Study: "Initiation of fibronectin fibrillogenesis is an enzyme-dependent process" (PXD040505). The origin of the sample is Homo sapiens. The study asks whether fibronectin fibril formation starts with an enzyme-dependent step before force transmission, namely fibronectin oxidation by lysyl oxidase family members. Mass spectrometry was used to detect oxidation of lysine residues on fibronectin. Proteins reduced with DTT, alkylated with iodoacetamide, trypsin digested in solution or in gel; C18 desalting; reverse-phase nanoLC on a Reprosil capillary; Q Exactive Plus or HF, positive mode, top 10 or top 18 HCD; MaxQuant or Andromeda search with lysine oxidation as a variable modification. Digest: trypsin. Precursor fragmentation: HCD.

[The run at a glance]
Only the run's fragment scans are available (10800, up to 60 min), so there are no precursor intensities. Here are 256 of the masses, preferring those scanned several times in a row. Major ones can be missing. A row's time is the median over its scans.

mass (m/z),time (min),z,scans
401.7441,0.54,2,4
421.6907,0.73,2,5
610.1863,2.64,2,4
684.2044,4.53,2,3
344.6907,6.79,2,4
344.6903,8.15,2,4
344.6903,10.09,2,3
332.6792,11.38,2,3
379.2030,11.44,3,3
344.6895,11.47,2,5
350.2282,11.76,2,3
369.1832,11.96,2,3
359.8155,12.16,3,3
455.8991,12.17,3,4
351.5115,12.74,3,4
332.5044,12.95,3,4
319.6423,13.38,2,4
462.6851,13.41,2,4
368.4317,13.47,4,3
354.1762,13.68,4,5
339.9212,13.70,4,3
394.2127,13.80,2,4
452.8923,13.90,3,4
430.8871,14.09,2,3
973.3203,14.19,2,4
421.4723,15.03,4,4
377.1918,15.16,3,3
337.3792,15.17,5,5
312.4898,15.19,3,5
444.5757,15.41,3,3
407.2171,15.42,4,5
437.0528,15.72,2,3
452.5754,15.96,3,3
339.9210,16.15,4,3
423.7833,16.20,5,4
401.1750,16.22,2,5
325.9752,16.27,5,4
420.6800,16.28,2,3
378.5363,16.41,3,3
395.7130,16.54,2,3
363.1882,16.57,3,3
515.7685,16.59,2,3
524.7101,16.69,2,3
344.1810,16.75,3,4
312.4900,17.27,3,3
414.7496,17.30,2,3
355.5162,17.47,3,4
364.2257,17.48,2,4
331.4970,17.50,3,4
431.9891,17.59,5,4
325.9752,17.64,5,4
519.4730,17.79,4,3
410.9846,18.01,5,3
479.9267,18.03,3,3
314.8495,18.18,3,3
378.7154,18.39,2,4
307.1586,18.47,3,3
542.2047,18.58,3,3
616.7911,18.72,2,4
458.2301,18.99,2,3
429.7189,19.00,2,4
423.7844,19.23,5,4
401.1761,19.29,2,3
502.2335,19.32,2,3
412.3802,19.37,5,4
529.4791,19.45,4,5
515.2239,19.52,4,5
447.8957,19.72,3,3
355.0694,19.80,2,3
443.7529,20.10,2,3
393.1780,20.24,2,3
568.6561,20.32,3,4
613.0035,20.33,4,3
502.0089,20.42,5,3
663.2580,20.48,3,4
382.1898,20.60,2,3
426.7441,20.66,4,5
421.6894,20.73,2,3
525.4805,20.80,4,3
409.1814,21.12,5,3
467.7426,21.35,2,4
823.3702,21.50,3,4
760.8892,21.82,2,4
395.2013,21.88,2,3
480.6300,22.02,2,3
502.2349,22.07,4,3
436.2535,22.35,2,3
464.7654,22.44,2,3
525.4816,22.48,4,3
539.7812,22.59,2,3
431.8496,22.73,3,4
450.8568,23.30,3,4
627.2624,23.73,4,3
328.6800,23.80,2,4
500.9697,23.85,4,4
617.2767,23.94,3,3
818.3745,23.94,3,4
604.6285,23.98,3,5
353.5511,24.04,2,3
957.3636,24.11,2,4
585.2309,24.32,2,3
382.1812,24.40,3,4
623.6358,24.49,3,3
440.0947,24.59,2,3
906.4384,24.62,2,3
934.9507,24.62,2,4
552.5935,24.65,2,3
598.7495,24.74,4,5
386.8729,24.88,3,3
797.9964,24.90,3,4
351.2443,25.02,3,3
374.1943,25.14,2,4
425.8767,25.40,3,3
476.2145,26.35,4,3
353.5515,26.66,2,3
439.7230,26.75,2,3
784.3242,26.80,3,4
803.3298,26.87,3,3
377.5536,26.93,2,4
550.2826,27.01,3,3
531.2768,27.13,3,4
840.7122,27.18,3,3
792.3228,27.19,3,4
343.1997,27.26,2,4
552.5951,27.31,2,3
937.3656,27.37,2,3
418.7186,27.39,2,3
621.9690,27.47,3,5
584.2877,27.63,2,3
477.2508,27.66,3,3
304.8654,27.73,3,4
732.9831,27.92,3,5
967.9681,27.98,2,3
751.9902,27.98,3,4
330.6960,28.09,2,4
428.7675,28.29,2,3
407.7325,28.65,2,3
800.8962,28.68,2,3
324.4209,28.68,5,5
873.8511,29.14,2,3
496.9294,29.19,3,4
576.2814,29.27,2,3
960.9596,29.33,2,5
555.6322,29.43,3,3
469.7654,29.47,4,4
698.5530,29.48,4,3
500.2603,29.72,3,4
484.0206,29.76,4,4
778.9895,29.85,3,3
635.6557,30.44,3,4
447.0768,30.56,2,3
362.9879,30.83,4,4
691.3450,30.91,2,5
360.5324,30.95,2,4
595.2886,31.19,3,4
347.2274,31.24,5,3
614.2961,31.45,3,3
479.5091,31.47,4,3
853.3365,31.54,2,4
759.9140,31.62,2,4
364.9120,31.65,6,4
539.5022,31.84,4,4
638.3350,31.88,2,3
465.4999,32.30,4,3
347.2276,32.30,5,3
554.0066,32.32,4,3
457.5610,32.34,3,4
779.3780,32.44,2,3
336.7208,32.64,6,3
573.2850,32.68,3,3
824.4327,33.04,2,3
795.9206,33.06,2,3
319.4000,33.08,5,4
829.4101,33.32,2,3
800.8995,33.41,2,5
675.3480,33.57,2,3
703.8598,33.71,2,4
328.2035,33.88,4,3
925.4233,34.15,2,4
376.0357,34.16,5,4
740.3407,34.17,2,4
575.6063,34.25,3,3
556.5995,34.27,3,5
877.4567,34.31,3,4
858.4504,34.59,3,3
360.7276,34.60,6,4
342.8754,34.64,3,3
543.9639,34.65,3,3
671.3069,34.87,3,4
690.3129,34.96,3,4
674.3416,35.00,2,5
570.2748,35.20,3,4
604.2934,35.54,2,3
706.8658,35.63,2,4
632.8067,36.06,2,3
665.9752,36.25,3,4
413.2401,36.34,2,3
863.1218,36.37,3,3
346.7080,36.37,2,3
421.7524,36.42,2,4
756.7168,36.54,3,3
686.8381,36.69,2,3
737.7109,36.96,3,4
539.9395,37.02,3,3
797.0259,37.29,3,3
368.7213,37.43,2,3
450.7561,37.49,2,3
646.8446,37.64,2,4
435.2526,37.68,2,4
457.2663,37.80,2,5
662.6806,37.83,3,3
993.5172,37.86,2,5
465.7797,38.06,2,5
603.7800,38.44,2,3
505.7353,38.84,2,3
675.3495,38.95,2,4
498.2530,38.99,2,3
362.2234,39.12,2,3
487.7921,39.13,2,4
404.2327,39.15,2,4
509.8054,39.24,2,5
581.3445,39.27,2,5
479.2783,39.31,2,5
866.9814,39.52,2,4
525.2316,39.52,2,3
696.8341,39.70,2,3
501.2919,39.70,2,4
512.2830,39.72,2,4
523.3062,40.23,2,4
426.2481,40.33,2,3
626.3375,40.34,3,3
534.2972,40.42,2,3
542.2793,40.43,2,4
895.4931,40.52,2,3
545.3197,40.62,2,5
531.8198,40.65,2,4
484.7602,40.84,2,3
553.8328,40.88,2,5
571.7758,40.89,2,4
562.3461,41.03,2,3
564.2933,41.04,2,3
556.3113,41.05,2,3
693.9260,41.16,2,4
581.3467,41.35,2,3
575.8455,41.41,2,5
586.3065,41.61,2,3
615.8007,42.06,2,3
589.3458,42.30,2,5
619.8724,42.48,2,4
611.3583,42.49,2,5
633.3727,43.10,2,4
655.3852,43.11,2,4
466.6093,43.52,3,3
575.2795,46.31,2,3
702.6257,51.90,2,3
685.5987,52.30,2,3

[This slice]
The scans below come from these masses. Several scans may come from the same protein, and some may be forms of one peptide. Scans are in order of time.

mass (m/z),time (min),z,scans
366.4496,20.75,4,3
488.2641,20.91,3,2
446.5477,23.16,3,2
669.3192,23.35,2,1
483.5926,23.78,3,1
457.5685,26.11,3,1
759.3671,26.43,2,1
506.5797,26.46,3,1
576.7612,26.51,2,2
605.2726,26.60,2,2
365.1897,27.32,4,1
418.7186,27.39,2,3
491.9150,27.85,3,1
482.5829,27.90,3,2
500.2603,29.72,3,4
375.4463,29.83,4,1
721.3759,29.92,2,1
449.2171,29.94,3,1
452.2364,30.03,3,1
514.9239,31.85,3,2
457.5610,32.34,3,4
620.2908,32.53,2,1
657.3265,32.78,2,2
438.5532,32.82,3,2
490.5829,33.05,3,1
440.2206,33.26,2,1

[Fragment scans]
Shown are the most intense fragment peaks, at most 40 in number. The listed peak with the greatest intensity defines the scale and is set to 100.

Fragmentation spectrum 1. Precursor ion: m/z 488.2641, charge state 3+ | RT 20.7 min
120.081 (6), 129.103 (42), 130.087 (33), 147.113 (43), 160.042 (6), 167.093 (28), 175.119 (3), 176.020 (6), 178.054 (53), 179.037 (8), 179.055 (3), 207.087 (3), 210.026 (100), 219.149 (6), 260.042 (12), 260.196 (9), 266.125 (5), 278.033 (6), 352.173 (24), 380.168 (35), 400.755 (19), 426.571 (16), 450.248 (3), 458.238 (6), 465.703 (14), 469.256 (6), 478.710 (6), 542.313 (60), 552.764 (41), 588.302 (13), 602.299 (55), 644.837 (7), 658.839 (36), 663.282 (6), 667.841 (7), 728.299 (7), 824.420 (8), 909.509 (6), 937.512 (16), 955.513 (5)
Candidate peptides:
- (+57.02)-GGAHPGEGRVEVLK (prob. 0.25)
- GGAH(+57.02)PGEGRVEVLK (prob. 0.10)
Same sequence; the site is what is uncertain.
Protein: Lysyl oxidase homolog 3 (LOXL3, P58215), if the peptide is right
Assigned peaks for the first candidate: 129.103 y1-H2O; 130.087 y1-NH3; 147.113 y1; 260.196 y2; 266.125 GAH internal; 352.173 a4; 380.168 b4; 400.755 y7^2; 450.248 y13^3; 542.313 y10^2; 552.764 b11^2; 602.299 b12^2; 658.839 b13^2; 663.282 b7

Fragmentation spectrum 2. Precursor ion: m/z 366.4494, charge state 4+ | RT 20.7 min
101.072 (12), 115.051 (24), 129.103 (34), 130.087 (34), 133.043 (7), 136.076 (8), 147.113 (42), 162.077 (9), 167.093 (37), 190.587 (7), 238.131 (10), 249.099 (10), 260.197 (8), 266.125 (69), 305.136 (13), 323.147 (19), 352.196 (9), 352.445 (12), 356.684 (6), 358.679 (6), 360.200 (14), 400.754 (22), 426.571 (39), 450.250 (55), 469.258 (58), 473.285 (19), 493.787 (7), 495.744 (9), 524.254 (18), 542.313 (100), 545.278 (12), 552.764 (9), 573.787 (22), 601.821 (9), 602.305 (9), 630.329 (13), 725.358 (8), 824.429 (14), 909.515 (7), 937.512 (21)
Candidate peptides:
- GGAH(+57.02)PGEGRVEVLK (prob. 0.40)
- (+57.02)-GGAHPGEGRVEVLK (prob. 0.15)
- GGAHPGE(+57.02)GRVEVLK (prob. 0.10)
Same sequence; the site is what is uncertain.
Protein: Lysyl oxidase homolog 3 (LOXL3, P58215), if the peptide is right
Assigned peaks for the first candidate: 115.051 b2; 129.103 y1-H2O; 130.087 y1-NH3; 147.113 y1; 190.587 b4^2; 238.131 AH(+57.02)-CO internal; 260.197 y2; 266.125 AH(+57.02) internal; 323.147 GAH(+57.02) internal; 352.196 y13^4; 352.445 y13^4+i; 400.754 y7^2; 426.571 y11^3; 450.250 y12^3; 469.258 y13^3; 493.787 y9^2; 542.313 y10^2; 552.764 b11^2

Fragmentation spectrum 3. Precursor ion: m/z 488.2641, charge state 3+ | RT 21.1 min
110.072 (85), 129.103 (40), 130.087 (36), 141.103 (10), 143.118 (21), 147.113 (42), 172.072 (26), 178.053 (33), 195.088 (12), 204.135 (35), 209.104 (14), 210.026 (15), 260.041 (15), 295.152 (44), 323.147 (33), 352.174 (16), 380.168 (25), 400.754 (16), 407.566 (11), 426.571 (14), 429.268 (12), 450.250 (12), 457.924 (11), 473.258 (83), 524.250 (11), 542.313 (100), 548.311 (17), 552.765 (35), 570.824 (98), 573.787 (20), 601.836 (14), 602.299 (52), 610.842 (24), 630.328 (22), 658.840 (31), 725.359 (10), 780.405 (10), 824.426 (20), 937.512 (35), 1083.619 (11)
Candidate peptides:
- (+57.02)-GGAHPGEGRVEVLK (prob. 0.70)
Protein: Lysyl oxidase homolog 3 (LOXL3, P58215), if the peptide is right
Assigned peaks: 110.072 imm. H; 129.103 y1-H2O; 130.087 y1-NH3; 147.113 y1; 172.072 b2; 209.104 AH internal; 352.174 a4; 380.168 b4; 400.754 y7^2; 407.566 y11^3; 450.250 y13^3; 542.313 y10^2; 552.765 b11^2; 601.836 y11-H2O^2; 602.299 b12^2; 610.842 y11^2; 658.840 b13^2; 1083.619 y10

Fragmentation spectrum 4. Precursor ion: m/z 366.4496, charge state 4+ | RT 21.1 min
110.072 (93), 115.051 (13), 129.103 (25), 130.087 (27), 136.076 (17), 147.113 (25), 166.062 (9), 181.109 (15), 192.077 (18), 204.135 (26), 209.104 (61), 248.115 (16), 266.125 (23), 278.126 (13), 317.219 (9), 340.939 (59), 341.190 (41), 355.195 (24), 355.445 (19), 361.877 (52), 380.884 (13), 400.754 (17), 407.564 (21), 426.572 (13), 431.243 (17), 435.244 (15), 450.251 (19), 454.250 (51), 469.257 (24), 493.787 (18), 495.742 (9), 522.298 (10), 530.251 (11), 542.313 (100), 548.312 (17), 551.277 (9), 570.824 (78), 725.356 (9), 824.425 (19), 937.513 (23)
Candidate peptides:
- GGAHPGE(+57.02)GRVEVLK (prob. 0.50)
- GGAH(+57.02)PGEGRVEVLK (prob. 0.10)
- GGAHPGEGRVE(+57.02)VLK (prob. 0.05)
Same sequence; the site is what is uncertain.
Protein: Lysyl oxidase homolog 3 (LOXL3, P58215), if the peptide is right
Assigned peaks for the first candidate: 110.072 imm. H; 115.051 b2; 129.103 y1-H2O; 130.087 y1-NH3; 147.113 y1; 266.125 GAH internal; 380.884 y10^3; 400.754 y7^2; 426.572 y11^3; 450.251 y12^3; 469.257 y13^3; 493.787 y8^2; 522.298 y9^2; 570.824 y10^2

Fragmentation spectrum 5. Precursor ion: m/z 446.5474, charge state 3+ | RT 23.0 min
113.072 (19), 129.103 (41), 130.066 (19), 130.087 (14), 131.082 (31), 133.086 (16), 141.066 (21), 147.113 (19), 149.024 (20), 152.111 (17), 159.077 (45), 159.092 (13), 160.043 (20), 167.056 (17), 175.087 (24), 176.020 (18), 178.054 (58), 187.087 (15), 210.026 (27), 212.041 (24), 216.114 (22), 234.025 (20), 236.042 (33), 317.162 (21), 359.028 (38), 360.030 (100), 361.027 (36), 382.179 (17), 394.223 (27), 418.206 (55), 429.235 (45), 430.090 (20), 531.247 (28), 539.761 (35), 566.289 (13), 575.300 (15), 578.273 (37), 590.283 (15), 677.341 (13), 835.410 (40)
Candidate peptides: no reliable match

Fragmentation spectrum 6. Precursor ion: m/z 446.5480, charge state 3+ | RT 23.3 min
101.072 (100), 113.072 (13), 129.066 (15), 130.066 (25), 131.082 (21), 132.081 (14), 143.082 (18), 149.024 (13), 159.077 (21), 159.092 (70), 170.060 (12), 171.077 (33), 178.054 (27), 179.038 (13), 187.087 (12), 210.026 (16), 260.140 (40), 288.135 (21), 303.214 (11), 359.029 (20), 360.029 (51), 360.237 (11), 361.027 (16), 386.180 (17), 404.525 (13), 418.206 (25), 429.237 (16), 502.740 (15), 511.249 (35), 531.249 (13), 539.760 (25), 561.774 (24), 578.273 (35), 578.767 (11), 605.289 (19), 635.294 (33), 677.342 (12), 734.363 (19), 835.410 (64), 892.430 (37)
Candidate peptides:
- (+57.02)-ASTWGTVC(+57.02)DRK (prob. 0.65)
- ASTWGTVC(+57.02)DRK(+57.02) (prob. 0.10)
- ASTWGTVC(+57.02)D(+57.02)RK (prob. 0.10)
Same sequence; the site is what is uncertain.
Protein: Lysyl oxidase homolog 3 (LOXL3, P58215)
Assigned peaks for the first candidate: 101.072 a1; 129.066 b1; 131.082 GT-CO internal; 159.077 GT internal; 159.092 imm. W; 260.140 TW-CO internal; 288.135 TW internal; 303.214 y2; 418.206 y7^2; 502.740 y8-NH3^2; 511.249 y8^2; 561.774 y9^2; 578.273 y4; 605.289 y10^2; 677.342 y5; 835.410 y7

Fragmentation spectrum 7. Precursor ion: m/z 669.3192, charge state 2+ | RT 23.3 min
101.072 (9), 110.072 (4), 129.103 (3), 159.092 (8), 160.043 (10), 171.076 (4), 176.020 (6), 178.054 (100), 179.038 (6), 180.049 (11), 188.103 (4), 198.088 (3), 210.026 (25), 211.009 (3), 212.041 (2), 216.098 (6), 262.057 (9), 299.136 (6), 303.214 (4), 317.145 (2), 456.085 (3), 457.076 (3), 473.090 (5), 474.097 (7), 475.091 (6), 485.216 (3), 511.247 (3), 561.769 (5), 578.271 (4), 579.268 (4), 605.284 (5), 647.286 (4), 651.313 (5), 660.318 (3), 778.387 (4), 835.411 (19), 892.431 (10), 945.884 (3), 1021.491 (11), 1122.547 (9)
Candidate peptides: unassigned

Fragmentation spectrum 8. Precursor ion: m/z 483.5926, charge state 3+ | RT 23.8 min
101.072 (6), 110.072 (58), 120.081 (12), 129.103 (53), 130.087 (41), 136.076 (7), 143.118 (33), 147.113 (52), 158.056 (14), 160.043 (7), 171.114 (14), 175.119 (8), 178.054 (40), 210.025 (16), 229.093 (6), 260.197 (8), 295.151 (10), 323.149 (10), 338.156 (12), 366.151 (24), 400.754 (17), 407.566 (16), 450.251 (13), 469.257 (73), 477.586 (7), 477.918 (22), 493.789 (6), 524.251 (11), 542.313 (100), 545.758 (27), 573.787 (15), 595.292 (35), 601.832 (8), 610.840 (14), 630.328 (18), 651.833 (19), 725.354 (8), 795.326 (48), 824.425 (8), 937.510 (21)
Candidate peptides:
- (+43.01)-GGAHPGEGRVEVLK (prob. 0.85)
Protein: Lysyl oxidase homolog 3 (LOXL3, P58215)
Assigned peaks: 110.072 imm. H; 129.103 y1-H2O; 130.087 y1-NH3; 147.113 y1; 158.056 b2; 229.093 b3; 260.197 y2; 338.156 a4; 366.151 b4; 400.754 y7^2; 407.566 y11^3; 450.251 y13^3; 477.586 parent-H2O^3; 477.918 parent-NH3^3; 493.789 y9^2; 542.313 y10^2; 545.758 b11^2; 595.292 b12^2; 601.832 y11-H2O^2; 610.840 y11^2; 651.833 b13^2

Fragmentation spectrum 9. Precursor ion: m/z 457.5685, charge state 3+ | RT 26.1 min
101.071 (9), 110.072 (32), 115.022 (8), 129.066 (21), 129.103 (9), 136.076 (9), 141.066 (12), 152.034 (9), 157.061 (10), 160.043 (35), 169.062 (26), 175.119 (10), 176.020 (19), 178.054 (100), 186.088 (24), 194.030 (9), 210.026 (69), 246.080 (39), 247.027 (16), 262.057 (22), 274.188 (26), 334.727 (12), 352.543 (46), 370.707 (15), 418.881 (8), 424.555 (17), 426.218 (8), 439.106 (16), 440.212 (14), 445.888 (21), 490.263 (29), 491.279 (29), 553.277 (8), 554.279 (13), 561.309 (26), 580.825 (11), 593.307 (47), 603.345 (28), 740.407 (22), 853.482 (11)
Candidate peptides:
- GQGM(+15.99)GAIHLSEVR (prob. 0.99)
Protein: Lysyl oxidase homolog 3 (LOXL3, P58215)
Assigned peaks: 101.071 imm. Q; 110.072 imm. H; 169.062 b2-NH3; 175.119 y1; 186.088 b2; 274.188 y2; 370.707 y6^2; 490.263 y4; 491.279 y9^2; 561.309 y11-CH4SO^2; 593.307 y11^2; 603.345 y5; 740.407 y6

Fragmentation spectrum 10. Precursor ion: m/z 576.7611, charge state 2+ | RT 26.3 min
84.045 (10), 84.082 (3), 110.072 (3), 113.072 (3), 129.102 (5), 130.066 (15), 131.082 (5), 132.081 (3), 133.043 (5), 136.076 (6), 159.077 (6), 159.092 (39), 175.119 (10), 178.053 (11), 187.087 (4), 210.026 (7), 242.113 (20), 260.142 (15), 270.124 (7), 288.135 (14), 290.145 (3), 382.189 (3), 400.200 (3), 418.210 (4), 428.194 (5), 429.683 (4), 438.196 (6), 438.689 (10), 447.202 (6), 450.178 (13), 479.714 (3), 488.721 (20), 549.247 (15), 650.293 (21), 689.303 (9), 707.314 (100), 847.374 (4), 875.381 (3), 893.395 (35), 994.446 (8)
Candidate peptides:
- ASTWGTVC(+57.02)DR (prob. 0.99)
Protein: Lysyl oxidase homolog 3 (LOXL3, P58215)
Assigned peaks: 131.082 a2; 133.043 imm. C(cam); 159.077 b2; 159.092 imm. W; 175.119 y1; 242.113 b3-H2O; 260.142 TW-CO internal; 270.124 TW-H2O internal; 288.135 TW internal; 290.145 y2; 428.194 b4-H2O; 438.196 y7-H2O^2; 438.689 y7-NH3^2; 447.202 y7^2; 450.178 y3; 488.721 y8-H2O^2; 549.247 y4; 650.293 y5; 689.303 y6-H2O; 707.314 y6; 875.381 y7-H2O; 893.395 y7; 994.446 y8

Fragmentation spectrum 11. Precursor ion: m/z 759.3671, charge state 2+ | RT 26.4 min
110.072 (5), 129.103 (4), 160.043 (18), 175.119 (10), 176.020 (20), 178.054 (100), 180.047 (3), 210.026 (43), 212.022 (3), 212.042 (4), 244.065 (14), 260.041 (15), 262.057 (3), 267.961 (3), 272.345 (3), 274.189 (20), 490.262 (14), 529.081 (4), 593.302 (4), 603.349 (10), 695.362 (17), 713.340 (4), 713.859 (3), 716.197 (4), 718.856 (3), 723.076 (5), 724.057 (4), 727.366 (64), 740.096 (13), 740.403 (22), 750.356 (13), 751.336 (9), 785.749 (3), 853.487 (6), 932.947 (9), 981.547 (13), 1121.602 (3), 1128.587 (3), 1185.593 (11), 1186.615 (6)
Compared with scan 9, this peptide measures about 147.04 Da heavier. Recurring here: scan 9's y1, y2, y4, y5, y6 and y11^2.
Candidate peptides:
- M(+15.99)GQGM(+15.99)GAIHLSEVR (prob. 0.99)
Protein: Lysyl oxidase homolog 3 (LOXL3, P58215)
Assigned peaks: 110.072 imm. H; 175.119 y1; 274.189 y2; 490.262 y4; 593.302 y11^2; 603.349 y5; 727.366 parent-CH4SO^2; 740.403 y6; 750.356 parent-H2O^2; 853.487 y7; 981.547 y9; 1121.602 y11-CH4SO; 1128.587 y10; 1185.593 y11

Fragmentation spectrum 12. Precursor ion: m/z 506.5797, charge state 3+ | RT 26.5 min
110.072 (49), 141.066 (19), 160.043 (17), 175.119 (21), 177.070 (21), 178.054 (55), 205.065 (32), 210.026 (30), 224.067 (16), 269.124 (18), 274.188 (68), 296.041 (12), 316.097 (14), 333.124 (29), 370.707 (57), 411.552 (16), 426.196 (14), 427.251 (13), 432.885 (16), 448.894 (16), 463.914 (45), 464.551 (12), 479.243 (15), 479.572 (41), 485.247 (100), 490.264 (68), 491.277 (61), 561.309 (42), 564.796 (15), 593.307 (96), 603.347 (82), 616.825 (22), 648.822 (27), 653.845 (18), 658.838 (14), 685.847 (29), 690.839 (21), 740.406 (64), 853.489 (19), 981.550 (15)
The same neutral mass as scan 11, in a different charge state and at about the same time. The peaks in common include scan 11's y1, y2, y4, y5, y6, y7, y9 and y11^2.
Candidate peptides:
- M(+15.99)GQGM(+15.99)GAIHLSEVR (prob. 0.99)
Protein: Lysyl oxidase homolog 3 (LOXL3, P58215)
Assigned peaks: 110.072 imm. H; 141.066 b2-CH4SO; 175.119 y1; 177.070 a2; 205.065 b2; 269.124 b3-CH4SO; 274.188 y2; 316.097 b3-NH3; 333.124 b3; 370.707 y6^2; 427.251 y7^2; 485.247 parent-CH4SO^3; 490.264 y4; 491.277 y9^2; 561.309 y11-CH4SO^2; 564.796 y10^2; 593.307 y11^2; 603.347 y5; 648.822 y12-NH3^2; 653.845 y13-CH4SO^2; 685.847 y13^2; 740.406 y6; 853.489 y7; 981.550 y9

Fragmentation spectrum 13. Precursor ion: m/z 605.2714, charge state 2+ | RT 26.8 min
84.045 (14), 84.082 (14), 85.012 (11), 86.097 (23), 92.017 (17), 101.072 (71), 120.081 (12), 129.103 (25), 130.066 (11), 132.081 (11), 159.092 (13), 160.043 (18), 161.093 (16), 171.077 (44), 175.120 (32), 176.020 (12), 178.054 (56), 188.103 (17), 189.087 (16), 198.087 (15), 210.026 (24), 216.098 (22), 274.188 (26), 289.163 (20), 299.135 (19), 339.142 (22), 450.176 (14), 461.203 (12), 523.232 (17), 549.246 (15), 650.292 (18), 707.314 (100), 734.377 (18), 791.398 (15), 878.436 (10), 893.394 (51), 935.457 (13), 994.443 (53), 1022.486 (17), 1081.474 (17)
Against scan 10, the neutral mass is about 57.02 Da heavier. The peaks in common include scan 10's y1, y3, y4, y5, y6, y7 and y8. Moved by the same mass: that scan's b2 to 216.098.
Candidate peptides:
- (+57.02)-ASTWGTVC(+57.02)DR (prob. 0.85)
Protein: Lysyl oxidase homolog 3 (LOXL3, P58215)
Assigned peaks: 101.072 a1; 159.092 imm. W; 161.093 ST-CO internal; 171.077 ST-H2O internal; 175.120 y1; 188.103 a2; 189.087 ST internal; 198.087 b2-H2O; 216.098 b2; 299.135 b3-H2O; 450.176 y3; 549.246 y4; 650.292 y5; 707.314 y6; 893.394 y7; 994.443 y8; 1081.474 y9

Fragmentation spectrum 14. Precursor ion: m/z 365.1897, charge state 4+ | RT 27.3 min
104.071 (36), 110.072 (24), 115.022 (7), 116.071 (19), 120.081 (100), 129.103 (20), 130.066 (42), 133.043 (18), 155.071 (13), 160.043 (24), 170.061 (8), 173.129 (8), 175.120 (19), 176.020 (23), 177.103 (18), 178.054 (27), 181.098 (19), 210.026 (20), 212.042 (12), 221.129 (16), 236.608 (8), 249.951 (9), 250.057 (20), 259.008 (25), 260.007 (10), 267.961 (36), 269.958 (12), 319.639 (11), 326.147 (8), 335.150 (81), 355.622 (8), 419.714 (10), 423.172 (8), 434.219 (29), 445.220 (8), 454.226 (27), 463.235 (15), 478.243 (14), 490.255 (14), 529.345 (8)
Candidate peptides:
- KW(+15.99)DLHAASVVC(+57.02)R (prob. 0.35)
Protein: Lysyl oxidase homolog 3 (LOXL3, P58215), if the peptide is right
Assigned peaks: 110.072 imm. H; 133.043 imm. C(cam); 175.120 y1; 335.150 y2; 419.714 b7^2; 434.219 y3; 454.226 b8-H2O^2; 463.235 b8^2

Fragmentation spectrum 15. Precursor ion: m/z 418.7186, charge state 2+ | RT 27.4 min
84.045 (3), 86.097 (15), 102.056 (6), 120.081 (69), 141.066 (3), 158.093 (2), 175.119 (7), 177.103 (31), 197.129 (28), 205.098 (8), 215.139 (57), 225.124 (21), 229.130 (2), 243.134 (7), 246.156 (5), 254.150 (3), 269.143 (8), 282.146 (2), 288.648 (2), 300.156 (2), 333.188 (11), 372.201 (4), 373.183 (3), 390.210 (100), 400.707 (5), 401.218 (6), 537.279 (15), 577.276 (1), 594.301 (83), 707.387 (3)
Candidate peptides:
- ELGFGSAR (prob. 0.99)
Protein: Lysyl oxidase homolog 3 (LOXL3, P58215)
Assigned peaks: 84.045 imm. E-H2O; 86.097 imm. L/I; 102.056 a1; 120.081 imm. F; 158.093 y1-NH3; 175.119 y1; 177.103 GF-CO internal; 205.098 GF internal; 215.139 a2; 225.124 b2-H2O; 229.130 y2-NH3; 243.134 b2; 246.156 y2; 269.143 y5^2; 282.146 b3-H2O; 288.648 y6-H2O^2; 300.156 b3; 333.188 y3; 372.201 y4-H2O; 373.183 y4-NH3; 390.210 y4; 537.279 y5; 577.276 y6-NH3; 594.301 y6; 707.387 y7

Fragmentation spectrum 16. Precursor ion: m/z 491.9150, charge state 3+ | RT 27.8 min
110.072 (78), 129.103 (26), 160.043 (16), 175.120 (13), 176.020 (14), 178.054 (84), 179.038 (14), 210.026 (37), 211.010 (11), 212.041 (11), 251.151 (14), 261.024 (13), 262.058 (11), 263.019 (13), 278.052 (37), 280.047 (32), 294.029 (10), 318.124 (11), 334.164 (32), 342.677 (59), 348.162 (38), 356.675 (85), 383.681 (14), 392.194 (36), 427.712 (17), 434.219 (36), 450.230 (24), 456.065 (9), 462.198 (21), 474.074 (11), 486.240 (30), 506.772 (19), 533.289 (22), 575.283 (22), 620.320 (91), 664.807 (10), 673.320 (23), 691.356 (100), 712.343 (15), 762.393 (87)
Candidate peptides:
- KW(+31.99)DLHAASVVC(+57.02)R (prob. 0.90)
Protein: Lysyl oxidase homolog 3 (LOXL3, P58215)
Assigned peaks: 110.072 imm. H; 175.120 y1; 251.151 LH internal; 318.124 y2-NH3; 348.162 b5-NH3^2; 356.675 b5^2; 383.681 b6-NH3^2; 392.194 b6^2; 427.712 b7^2; 434.219 y3; 450.230 y8^2; 462.198 b3; 486.240 parent-NH3^3; 506.772 y9^2; 533.289 y4; 575.283 b4; 620.320 y5; 664.807 y11-NH3^2; 673.320 y11^2; 691.356 y6; 712.343 b5; 762.393 y7

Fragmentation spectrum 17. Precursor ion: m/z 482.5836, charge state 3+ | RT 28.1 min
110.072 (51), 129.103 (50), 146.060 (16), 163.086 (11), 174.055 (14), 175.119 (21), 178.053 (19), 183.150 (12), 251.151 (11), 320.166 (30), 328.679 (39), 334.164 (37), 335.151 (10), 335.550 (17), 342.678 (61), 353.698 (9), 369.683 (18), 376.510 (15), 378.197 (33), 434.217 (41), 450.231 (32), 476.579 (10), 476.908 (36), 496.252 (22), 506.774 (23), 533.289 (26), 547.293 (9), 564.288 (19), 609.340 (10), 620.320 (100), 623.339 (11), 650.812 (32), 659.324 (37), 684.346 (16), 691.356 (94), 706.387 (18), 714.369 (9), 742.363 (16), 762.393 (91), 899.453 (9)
Relative to scan 16, the neutral mass is about 27.99 Da lighter. Recurring here: scan 16's y1, y3, y4, y5, y6, y7 and y8^2. Shifted by that mass, divided by the ion's charge: scan 16's b4 to 547.293, b5 to 684.346, b5^2 to 342.678, b6^2 to 378.197, y11^2 to 659.324.
Candidate peptides:
- KW(+3.99)DLHAASVVC(+57.02)R (prob. 0.90)
Protein: Lysyl oxidase homolog 3 (LOXL3, P58215)
Assigned peaks: 110.072 imm. H; 175.119 y1; 251.151 LH internal; 334.164 b5-NH3^2; 335.151 y2; 342.678 b5^2; 369.683 b6-NH3^2; 378.197 b6^2; 434.217 y3; 450.231 y8^2; 476.579 parent-H2O^3; 476.908 parent-NH3^3; 533.289 y4; 547.293 b4; 564.288 y10^2; 620.320 y5; 650.812 y11-NH3^2; 659.324 y11^2; 684.346 b5; 691.356 y6; 762.393 y7; 899.453 y8

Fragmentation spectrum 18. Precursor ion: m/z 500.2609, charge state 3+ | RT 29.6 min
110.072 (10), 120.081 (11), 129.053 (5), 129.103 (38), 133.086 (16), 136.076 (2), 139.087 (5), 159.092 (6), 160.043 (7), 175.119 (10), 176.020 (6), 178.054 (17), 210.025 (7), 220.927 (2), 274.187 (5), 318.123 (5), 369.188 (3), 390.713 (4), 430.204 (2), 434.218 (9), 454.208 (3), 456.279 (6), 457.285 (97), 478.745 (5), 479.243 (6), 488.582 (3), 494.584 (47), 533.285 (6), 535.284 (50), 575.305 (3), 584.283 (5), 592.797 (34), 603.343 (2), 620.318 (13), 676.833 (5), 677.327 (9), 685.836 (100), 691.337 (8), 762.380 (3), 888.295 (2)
Relative to scan 16, the neutral mass is about 25.04 Da heavier. Recurring here: that scan's y1, y3, y4, y5 and y7. Shifted by that mass, divided by the ion's charge: that scan's b5^2 to 369.188, y11^2 to 685.836.
Candidate peptides:
- KWDLH(+57.02)AASVVC(+57.02)R (prob. 0.90)
Protein: Lysyl oxidase homolog 3 (LOXL3, P58215)
Assigned peaks: 110.072 imm. H; 159.092 imm. W; 175.119 y1; 318.123 y2-NH3; 369.188 b5^2; 430.204 b3; 434.218 y3; 478.745 y8^2; 494.584 parent-NH3^3; 533.285 y4; 535.284 y9^2; 584.283 y10-NH3^2; 592.797 y10^2; 620.318 y5; 676.833 y11-H2O^2; 677.327 y11-NH3^2; 685.836 y11^2; 762.380 y7

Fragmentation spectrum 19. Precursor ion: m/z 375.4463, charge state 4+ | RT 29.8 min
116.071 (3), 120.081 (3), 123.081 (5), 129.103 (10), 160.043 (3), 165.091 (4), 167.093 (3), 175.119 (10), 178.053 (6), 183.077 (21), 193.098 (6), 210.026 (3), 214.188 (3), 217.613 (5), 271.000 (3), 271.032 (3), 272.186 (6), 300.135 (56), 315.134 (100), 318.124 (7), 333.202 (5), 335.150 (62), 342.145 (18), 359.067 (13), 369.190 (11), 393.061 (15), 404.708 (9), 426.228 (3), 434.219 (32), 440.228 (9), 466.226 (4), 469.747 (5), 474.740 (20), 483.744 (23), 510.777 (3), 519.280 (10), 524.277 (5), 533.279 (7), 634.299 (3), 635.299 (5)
The same neutral mass as scan 18, at another charge and at about the same time. Recurring here: that scan's b5^2, y1 and y3.
Candidate peptides:
- KWDLH(+57.02)AASVVC(+57.02)R (prob. 0.50)
- KWD(+57.02)LHAASVVC(+57.02)R (prob. 0.15)
- (+57.02)-KWDLHAASVVC(+57.02)R (prob. 0.05)
Same sequence; the site is what is uncertain.
Protein: Lysyl oxidase homolog 3 (LOXL3, P58215), if the peptide is right
Assigned peaks for the first candidate: 175.119 y1; 217.613 y3^2; 318.124 y2-NH3; 335.150 y2; 369.190 b5^2; 404.708 b6^2; 434.219 y3; 440.228 b7^2; 474.740 b8-H2O^2; 483.744 b8^2; 524.277 b9-H2O^2

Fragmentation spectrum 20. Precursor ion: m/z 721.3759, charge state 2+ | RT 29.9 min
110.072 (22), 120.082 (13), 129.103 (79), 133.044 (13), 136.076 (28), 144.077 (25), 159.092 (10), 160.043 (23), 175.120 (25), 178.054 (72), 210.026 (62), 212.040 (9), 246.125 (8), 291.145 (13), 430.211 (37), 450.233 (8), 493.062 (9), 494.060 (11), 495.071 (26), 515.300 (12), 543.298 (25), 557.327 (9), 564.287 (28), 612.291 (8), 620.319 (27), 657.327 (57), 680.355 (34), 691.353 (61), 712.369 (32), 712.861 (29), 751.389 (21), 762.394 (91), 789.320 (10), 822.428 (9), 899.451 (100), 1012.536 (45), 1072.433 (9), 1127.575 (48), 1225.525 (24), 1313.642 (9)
Against scan 18, this peptide measures about 57.02 Da lighter. Shared peaks include scan 18's b3, y1, y5 and y7. Moved by the same mass, divided by the ion's charge: that scan's y8^2 to 450.233, y10^2 to 564.287, y11^2 to 657.327.
Candidate peptides:
- KWDLHAASVVC(+57.02)R (prob. 0.99)
Protein: Lysyl oxidase homolog 3 (LOXL3, P58215)
Assigned peaks: 110.072 imm. H; 133.044 imm. C(cam); 159.092 imm. W; 175.120 y1; 430.211 b3; 450.233 y8^2; 515.300 a4; 543.298 b4; 564.287 y10^2; 620.319 y5; 657.327 y11^2; 680.355 b5; 691.353 y6; 712.369 parent-H2O^2; 712.861 parent-NH3^2; 751.389 b6; 762.394 y7; 822.428 b7; 899.451 y8; 1012.536 y9; 1127.575 y10; 1313.642 y11

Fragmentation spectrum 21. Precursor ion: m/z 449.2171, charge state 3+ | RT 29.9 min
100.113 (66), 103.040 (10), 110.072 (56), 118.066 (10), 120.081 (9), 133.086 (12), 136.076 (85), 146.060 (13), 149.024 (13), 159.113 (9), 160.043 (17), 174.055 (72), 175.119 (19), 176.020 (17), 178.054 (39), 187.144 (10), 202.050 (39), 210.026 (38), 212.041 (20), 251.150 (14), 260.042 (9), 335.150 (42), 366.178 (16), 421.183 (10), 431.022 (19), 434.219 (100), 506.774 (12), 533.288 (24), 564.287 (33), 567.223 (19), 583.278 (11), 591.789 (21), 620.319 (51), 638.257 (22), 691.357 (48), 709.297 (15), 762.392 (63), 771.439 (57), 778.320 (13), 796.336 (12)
Relative to scan 16, this peptide measures about 128.09 Da lighter. The peaks in common include that scan's y1, y3, y4, y5, y6, y7 and y9^2.
Candidate peptides:
- W(+31.99)DLHAASVVC(+57.02)R (prob. 0.90)
Protein: Lysyl oxidase homolog 3 (LOXL3, P58215)
Assigned peaks: 110.072 imm. H; 175.119 y1; 335.150 y2; 366.178 DLH internal; 434.219 y3; 506.774 y9^2; 533.288 y4; 564.287 y10^2; 620.319 y5; 691.357 y6; 762.392 y7

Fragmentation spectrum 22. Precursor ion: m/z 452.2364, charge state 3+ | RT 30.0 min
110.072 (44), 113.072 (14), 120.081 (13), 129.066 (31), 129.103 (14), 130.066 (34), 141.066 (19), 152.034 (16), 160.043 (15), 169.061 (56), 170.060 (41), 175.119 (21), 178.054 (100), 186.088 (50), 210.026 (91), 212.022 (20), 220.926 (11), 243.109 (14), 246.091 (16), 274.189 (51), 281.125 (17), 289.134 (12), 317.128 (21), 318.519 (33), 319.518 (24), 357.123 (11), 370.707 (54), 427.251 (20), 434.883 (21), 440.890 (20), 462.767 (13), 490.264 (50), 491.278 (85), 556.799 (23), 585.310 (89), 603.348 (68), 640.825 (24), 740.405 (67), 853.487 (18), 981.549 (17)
Compared with scan 9, this peptide measures about 16.00 Da lighter. Shared peaks include that scan's b2, y1, y2, y4, y5, y6, y6^2 and y9^2. Moved by the same mass, divided by the ion's charge: that scan's y11^2 to 585.310.
Candidate peptides:
- GQGMGAIHLSEVR (prob. 0.99)
Protein: Lysyl oxidase homolog 3 (LOXL3, P58215)
Assigned peaks: 110.072 imm. H; 129.066 GA internal; 169.061 b2-NH3; 175.119 y1; 186.088 b2; 243.109 b3; 246.091 GMG internal; 274.189 y2; 317.128 QGM internal; 357.123 b4-NH3; 370.707 y6^2; 427.251 y7^2; 462.767 y8^2; 490.264 y4; 491.278 y9^2; 556.799 y10^2; 585.310 y11^2; 603.348 y5; 640.825 y12-NH3^2; 740.405 y6; 853.487 y7; 981.549 y9

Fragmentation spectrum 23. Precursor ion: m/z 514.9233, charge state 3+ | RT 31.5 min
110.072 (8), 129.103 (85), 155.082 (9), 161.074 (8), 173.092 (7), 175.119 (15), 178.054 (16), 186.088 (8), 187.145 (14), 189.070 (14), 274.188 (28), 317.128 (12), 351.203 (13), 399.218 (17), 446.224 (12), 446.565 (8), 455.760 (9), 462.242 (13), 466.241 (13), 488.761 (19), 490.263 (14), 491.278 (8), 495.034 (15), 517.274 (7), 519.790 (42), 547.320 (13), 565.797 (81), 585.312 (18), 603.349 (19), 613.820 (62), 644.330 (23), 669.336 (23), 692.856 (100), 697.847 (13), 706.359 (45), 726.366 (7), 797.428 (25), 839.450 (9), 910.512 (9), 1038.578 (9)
Compared with scan 11, the neutral mass is about 25.03 Da heavier. Shared peaks include scan 11's y1, y2, y4 and y5.
Candidate peptides:
- MGQGMGAIH(+57.02)LSEVR (prob. 0.90)
Protein: Lysyl oxidase homolog 3 (LOXL3, P58215)
Assigned peaks: 110.072 imm. H; 161.074 a2; 175.119 y1; 186.088 GQ internal; 189.070 b2; 274.188 y2; 317.128 b3; 399.218 y6^2; 455.760 y7^2; 490.263 y4; 491.278 y8^2; 519.790 y9^2; 585.312 y10^2; 603.349 y5; 613.820 y11^2; 669.336 y12-NH3^2; 697.847 y13-NH3^2; 706.359 y13^2; 797.428 y6; 910.512 y7; 1038.578 y9

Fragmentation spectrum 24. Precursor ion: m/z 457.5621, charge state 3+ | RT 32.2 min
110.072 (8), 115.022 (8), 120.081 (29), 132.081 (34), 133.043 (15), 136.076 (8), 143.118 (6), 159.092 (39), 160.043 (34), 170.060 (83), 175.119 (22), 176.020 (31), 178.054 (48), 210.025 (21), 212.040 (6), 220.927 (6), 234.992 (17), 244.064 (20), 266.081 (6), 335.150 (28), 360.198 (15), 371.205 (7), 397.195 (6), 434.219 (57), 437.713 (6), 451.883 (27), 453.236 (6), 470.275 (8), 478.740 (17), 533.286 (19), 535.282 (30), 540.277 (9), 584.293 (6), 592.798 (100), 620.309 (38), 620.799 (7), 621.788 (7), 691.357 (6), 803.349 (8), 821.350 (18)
Relative to scan 21, the neutral mass is about 25.03 Da heavier. The peaks in common include that scan's y1, y2, y3, y4 and y6.
Candidate peptides:
- WDLH(+57.02)AASVVC(+57.02)R (prob. 0.70)
Protein: Lysyl oxidase homolog 3 (LOXL3, P58215), if the peptide is right
Assigned peaks: 110.072 imm. H; 133.043 imm. C(cam); 159.092 imm. W; 175.119 y1; 335.150 y2; 434.219 y3; 451.883 parent-NH3^3; 478.740 y8^2; 533.286 y4; 535.282 y9^2; 592.798 y10^2; 691.357 y6

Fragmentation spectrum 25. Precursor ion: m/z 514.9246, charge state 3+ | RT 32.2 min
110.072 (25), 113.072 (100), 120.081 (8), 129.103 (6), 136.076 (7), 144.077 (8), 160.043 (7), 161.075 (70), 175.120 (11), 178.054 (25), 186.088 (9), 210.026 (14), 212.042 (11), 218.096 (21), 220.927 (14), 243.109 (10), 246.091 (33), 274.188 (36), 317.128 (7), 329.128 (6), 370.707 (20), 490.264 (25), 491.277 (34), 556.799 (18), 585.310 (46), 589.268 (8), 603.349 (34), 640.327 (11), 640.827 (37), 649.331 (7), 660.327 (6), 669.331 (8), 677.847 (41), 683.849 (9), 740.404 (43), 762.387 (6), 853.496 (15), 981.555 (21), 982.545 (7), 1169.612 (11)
Same precursor as scan 23. A modification may sit on another residue here, which would move the fragments between the two sites. Shared peaks include scan 23's y1, y2, y4 and y5.
Candidate peptides:
- (+57.02)-MGQGMGAIHLSEVR (prob. 0.80)
- M(+57.02)GQGMGAIHLSEVR (prob. 0.05)
Same sequence; the site is what is uncertain.
Protein: Lysyl oxidase homolog 3 (LOXL3, P58215)
Assigned peaks for the first candidate: 110.072 imm. H; 161.075 a1; 175.120 y1; 186.088 GQ internal; 218.096 a2; 243.109 GQG internal; 246.091 b2; 274.188 y2; 317.128 QGM internal; 370.707 y6^2; 490.264 y4; 491.277 y9^2; 556.799 y10^2; 585.310 y11^2; 603.349 y5; 640.327 y12-H2O^2; 640.827 y12-NH3^2; 669.331 y13-NH3^2; 677.847 y13^2; 740.404 y6; 853.496 y7; 981.555 y9; 1169.612 y11

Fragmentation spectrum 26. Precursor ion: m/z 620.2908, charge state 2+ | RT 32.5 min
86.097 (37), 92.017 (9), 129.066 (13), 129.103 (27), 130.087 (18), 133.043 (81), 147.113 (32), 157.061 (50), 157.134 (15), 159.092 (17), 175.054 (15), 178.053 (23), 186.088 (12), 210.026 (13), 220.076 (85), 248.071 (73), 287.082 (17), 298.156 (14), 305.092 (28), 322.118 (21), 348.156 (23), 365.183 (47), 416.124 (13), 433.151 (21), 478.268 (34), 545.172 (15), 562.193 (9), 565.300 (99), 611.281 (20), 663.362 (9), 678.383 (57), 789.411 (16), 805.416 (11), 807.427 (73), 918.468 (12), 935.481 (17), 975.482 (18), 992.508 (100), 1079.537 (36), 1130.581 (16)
Candidate peptides:
- C(+57.02)SGQELSLW(+31.99)K (prob. 0.90)
Protein: Lysyl oxidase homolog 3 (LOXL3, P58215)
Assigned peaks: 86.097 imm. L/I; 129.103 y1-H2O; 130.087 y1-NH3; 133.043 a1; 147.113 y1; 159.092 imm. W; 186.088 GQ internal; 220.076 a2; 248.071 b2; 287.082 b3-H2O; 305.092 b3; 348.156 y2-NH3; 365.183 y2; 416.124 b4-NH3; 433.151 b4; 478.268 y3; 545.172 b5-NH3; 562.193 b5; 565.300 y4; 611.281 parent-H2O^2; 678.383 y5; 789.411 y6-H2O; 807.427 y6; 918.468 y7-NH3; 935.481 y7; 975.482 y8-NH3; 992.508 y8; 1079.537 y9

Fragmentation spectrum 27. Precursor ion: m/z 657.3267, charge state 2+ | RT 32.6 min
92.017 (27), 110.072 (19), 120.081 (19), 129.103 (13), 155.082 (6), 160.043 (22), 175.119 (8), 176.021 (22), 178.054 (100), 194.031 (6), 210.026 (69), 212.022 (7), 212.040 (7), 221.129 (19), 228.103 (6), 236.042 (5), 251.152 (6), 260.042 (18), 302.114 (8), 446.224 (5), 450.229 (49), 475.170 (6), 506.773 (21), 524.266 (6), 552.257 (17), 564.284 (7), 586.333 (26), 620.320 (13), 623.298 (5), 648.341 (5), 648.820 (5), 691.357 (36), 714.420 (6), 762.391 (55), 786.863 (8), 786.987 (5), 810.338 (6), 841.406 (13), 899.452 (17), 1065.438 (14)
Relative to scan 21, this peptide measures about 31.99 Da lighter. Recurring here: scan 21's y1, y5, y6, y7, y9^2 and y10^2.
Candidate peptides:
- WDLHAASVVC(+57.02)R (prob. 0.99)
Protein: Lysyl oxidase homolog 3 (LOXL3, P58215)
Assigned peaks: 110.072 imm. H; 175.119 y1; 302.114 b2; 450.229 y8^2; 506.773 y9^2; 524.266 a4; 552.257 b4; 564.284 y10^2; 620.320 y5; 623.298 b5; 648.820 parent-NH3^2; 691.357 y6; 762.391 y7; 899.452 y8

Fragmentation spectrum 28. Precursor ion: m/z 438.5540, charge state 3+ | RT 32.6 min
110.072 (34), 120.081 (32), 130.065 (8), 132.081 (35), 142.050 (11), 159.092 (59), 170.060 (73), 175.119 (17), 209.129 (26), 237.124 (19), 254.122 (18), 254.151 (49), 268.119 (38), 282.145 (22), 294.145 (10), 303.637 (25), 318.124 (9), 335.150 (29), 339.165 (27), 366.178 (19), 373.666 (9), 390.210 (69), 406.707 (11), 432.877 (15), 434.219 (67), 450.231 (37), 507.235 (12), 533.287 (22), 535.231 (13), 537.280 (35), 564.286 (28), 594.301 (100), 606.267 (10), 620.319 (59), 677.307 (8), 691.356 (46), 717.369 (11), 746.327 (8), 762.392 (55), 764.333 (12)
The same neutral mass as scan 27, in a different charge state and at about the same time. The peaks in common include scan 27's y1, y5, y6, y7, y8^2 and y10^2.
Candidate peptides:
- WDLHAASVVC(+57.02)R (prob. 0.99)
Protein: Lysyl oxidase homolog 3 (LOXL3, P58215)
Assigned peaks: 110.072 imm. H; 159.092 imm. W; 175.119 y1; 318.124 y2-NH3; 335.150 y2; 366.178 DLH internal; 432.877 parent-NH3^3; 434.219 y3; 450.231 y8^2; 533.287 y4; 564.286 y10^2; 620.319 y5; 691.356 y6; 762.392 y7

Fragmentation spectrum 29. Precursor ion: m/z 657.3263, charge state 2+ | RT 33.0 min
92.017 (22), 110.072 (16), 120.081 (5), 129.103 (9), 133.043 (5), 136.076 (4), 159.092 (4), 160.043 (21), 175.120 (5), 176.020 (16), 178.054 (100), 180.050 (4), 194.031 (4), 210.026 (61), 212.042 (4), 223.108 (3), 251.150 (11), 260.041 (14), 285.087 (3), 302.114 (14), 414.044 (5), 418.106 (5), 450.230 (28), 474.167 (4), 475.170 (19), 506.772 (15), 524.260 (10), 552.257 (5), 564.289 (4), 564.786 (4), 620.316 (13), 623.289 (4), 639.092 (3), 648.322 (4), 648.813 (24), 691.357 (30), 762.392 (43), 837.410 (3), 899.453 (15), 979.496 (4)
The same precursor as scan 27 and at about the same time. The peaks in common include scan 27's y1, y5, y6, y7, y8, y8^2, y9^2 and y10^2.
Candidate peptides:
- WDLHAASVVC(+57.02)R (prob. 0.99)
Protein: Lysyl oxidase homolog 3 (LOXL3, P58215)
Assigned peaks: 110.072 imm. H; 133.043 imm. C(cam); 159.092 imm. W; 175.120 y1; 302.114 b2; 450.230 y8^2; 506.772 y9^2; 524.260 a4; 552.257 b4; 564.289 y10^2; 564.786 y10^2+i; 620.316 y5; 623.289 b5; 648.322 parent-H2O^2; 648.813 parent-NH3^2; 691.357 y6; 762.392 y7; 899.453 y8; 979.496 b9

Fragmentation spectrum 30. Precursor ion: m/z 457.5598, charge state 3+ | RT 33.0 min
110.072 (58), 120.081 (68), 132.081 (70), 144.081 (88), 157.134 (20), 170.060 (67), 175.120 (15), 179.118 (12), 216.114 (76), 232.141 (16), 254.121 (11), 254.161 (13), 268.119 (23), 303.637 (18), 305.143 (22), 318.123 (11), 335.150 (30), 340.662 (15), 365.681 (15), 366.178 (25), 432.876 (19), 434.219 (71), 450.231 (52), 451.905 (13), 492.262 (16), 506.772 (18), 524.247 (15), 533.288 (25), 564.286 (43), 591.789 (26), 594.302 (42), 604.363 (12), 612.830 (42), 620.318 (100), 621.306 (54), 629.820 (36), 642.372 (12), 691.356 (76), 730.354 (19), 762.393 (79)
Against scan 28, this peptide measures about 57.02 Da heavier. Recurring here: scan 28's y2, y3, y4, y5, y6, y7, y8^2 and y10^2.
Candidate peptides:
- (+57.02)-WDLHAASVVC(+57.02)R (prob. 0.70)
- WD(+57.02)LHAASVVC(+57.02)R (prob. 0.15)
Same sequence; the site is what is uncertain.
Protein: Lysyl oxidase homolog 3 (LOXL3, P58215)
Assigned peaks for the first candidate: 110.072 imm. H; 175.120 y1; 216.114 a1; 305.143 b4^2; 318.123 y2-NH3; 335.150 y2; 340.662 b5^2; 366.178 DLH internal; 434.219 y3; 450.231 y8^2; 506.772 y9^2; 533.288 y4; 564.286 y10^2; 620.318 y5; 691.356 y6; 762.393 y7

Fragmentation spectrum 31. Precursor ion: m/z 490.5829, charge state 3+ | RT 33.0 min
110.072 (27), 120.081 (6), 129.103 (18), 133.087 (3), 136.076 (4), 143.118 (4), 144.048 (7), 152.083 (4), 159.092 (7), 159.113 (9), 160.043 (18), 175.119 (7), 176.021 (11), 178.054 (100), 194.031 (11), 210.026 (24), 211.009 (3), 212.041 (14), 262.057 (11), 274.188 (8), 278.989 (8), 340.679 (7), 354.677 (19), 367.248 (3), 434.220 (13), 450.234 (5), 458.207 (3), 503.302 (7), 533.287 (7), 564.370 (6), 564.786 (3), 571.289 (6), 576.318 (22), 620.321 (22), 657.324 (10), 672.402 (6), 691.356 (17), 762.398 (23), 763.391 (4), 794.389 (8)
Against scan 20, this peptide measures about 27.99 Da heavier. The peaks in common include scan 20's y1, y5, y6, y7, y8^2 and y11^2. Shifted by that mass: that scan's b3 to 458.207, b4 to 571.289.
Candidate peptides:
- (+27.99)-KWDLHAASVVC(+57.02)R (prob. 0.75)
Protein: Lysyl oxidase homolog 3 (LOXL3, P58215), if the peptide is right
Assigned peaks: 110.072 imm. H; 129.103 a1; 159.092 imm. W; 175.119 y1; 354.677 b5^2; 434.220 y3; 450.234 y8^2; 458.207 b3; 533.287 y4; 571.289 b4; 620.321 y5; 657.324 y11^2; 691.356 y6; 762.398 y7

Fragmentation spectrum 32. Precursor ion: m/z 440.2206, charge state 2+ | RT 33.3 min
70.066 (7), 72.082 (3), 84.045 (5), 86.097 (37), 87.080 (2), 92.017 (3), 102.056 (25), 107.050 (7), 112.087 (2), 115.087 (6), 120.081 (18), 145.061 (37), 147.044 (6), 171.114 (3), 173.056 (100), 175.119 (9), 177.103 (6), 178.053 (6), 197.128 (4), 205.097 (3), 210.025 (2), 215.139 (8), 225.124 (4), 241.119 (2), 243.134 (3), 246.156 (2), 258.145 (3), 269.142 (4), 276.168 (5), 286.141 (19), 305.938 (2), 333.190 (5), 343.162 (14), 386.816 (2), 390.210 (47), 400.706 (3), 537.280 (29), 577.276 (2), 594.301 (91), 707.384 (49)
Relative to scan 15, the neutral mass is about 43.00 Da heavier. The peaks in common include scan 15's y1, y2, y3, y4, y5, y5^2, y6 and y7. Moved by the same mass: that scan's b2 to 286.141, b3 to 343.162.
Candidate peptides:
- (+43.01)-ELGFGSAR (prob. 0.90)
Protein: Lysyl oxidase homolog 3 (LOXL3, P58215)
Assigned peaks: 84.045 imm. E-H2O; 86.097 imm. L/I; 102.056 imm. E; 112.087 imm. R-NH3; 120.081 imm. F; 145.061 a1; 171.114 LG internal; 173.056 b1; 175.119 y1; 177.103 GF-CO internal; 205.097 GF internal; 246.156 y2; 258.145 a2; 269.142 y5^2; 286.141 b2; 333.190 y3; 343.162 b3; 390.210 y4; 537.280 y5; 577.276 y6-NH3; 594.301 y6; 707.384 y7

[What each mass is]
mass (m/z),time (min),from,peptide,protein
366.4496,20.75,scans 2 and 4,GGAHPGE(+57.02)GRVEVLK (uncertain),"LOXL3, if the peptide is right"
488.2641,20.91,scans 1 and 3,(+57.02)-GGAHPGEGRVEVLK (uncertain),"LOXL3, if the peptide is right"
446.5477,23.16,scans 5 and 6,(+57.02)-ASTWGTVC(+57.02)DRK (site uncertain),LOXL3
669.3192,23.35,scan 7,no label,-
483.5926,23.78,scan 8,(+43.01)-GGAHPGEGRVEVLK,LOXL3
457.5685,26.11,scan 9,GQGM(+15.99)GAIHLSEVR,LOXL3
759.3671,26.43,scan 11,M(+15.99)GQGM(+15.99)GAIHLSEVR,LOXL3
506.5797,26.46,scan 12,M(+15.99)GQGM(+15.99)GAIHLSEVR,LOXL3
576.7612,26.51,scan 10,ASTWGTVC(+57.02)DR,LOXL3
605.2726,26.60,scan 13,(+57.02)-ASTWGTVC(+57.02)DR,LOXL3
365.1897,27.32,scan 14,KW(+15.99)DLHAASVVC(+57.02)R (only a guess),"LOXL3, if the peptide is right"
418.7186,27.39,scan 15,ELGFGSAR,LOXL3
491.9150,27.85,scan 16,KW(+31.99)DLHAASVVC(+57.02)R,LOXL3
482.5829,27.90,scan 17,KW(+3.99)DLHAASVVC(+57.02)R,LOXL3
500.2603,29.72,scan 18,KWDLH(+57.02)AASVVC(+57.02)R,LOXL3
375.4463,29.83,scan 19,KWDLH(+57.02)AASVVC(+57.02)R (uncertain),"LOXL3, if the peptide is right"
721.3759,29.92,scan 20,KWDLHAASVVC(+57.02)R,LOXL3
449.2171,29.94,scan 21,W(+31.99)DLHAASVVC(+57.02)R,LOXL3
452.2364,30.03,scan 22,GQGMGAIHLSEVR,LOXL3
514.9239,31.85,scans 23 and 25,MGQGMGAIH(+57.02)LSEVR,LOXL3
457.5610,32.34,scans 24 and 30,WDLH(+57.02)AASVVC(+57.02)R (uncertain),"LOXL3, if the peptide is right"
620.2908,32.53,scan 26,C(+57.02)SGQELSLW(+31.99)K,LOXL3
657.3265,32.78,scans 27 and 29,WDLHAASVVC(+57.02)R,LOXL3
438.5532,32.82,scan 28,WDLHAASVVC(+57.02)R,LOXL3
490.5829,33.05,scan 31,(+27.99)-KWDLHAASVVC(+57.02)R (uncertain),"LOXL3, if the peptide is right"
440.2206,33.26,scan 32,(+43.01)-ELGFGSAR,LOXL3

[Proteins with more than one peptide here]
- Scans 6, 8, 9, 10, 11, 12, 13, 15, 16, 17, 18, 20, 21, 22, 23, 25, 26, 27, 28, 29, 30 and 32: 9 peptides of Lysyl oxidase homolog 3 (LOXL3, P58215). These scans cover residues 311-354 and 362-385 of its 753 residues. Scans 1, 2, 3, 4, 14, 19, 24 and 31 may belong here too.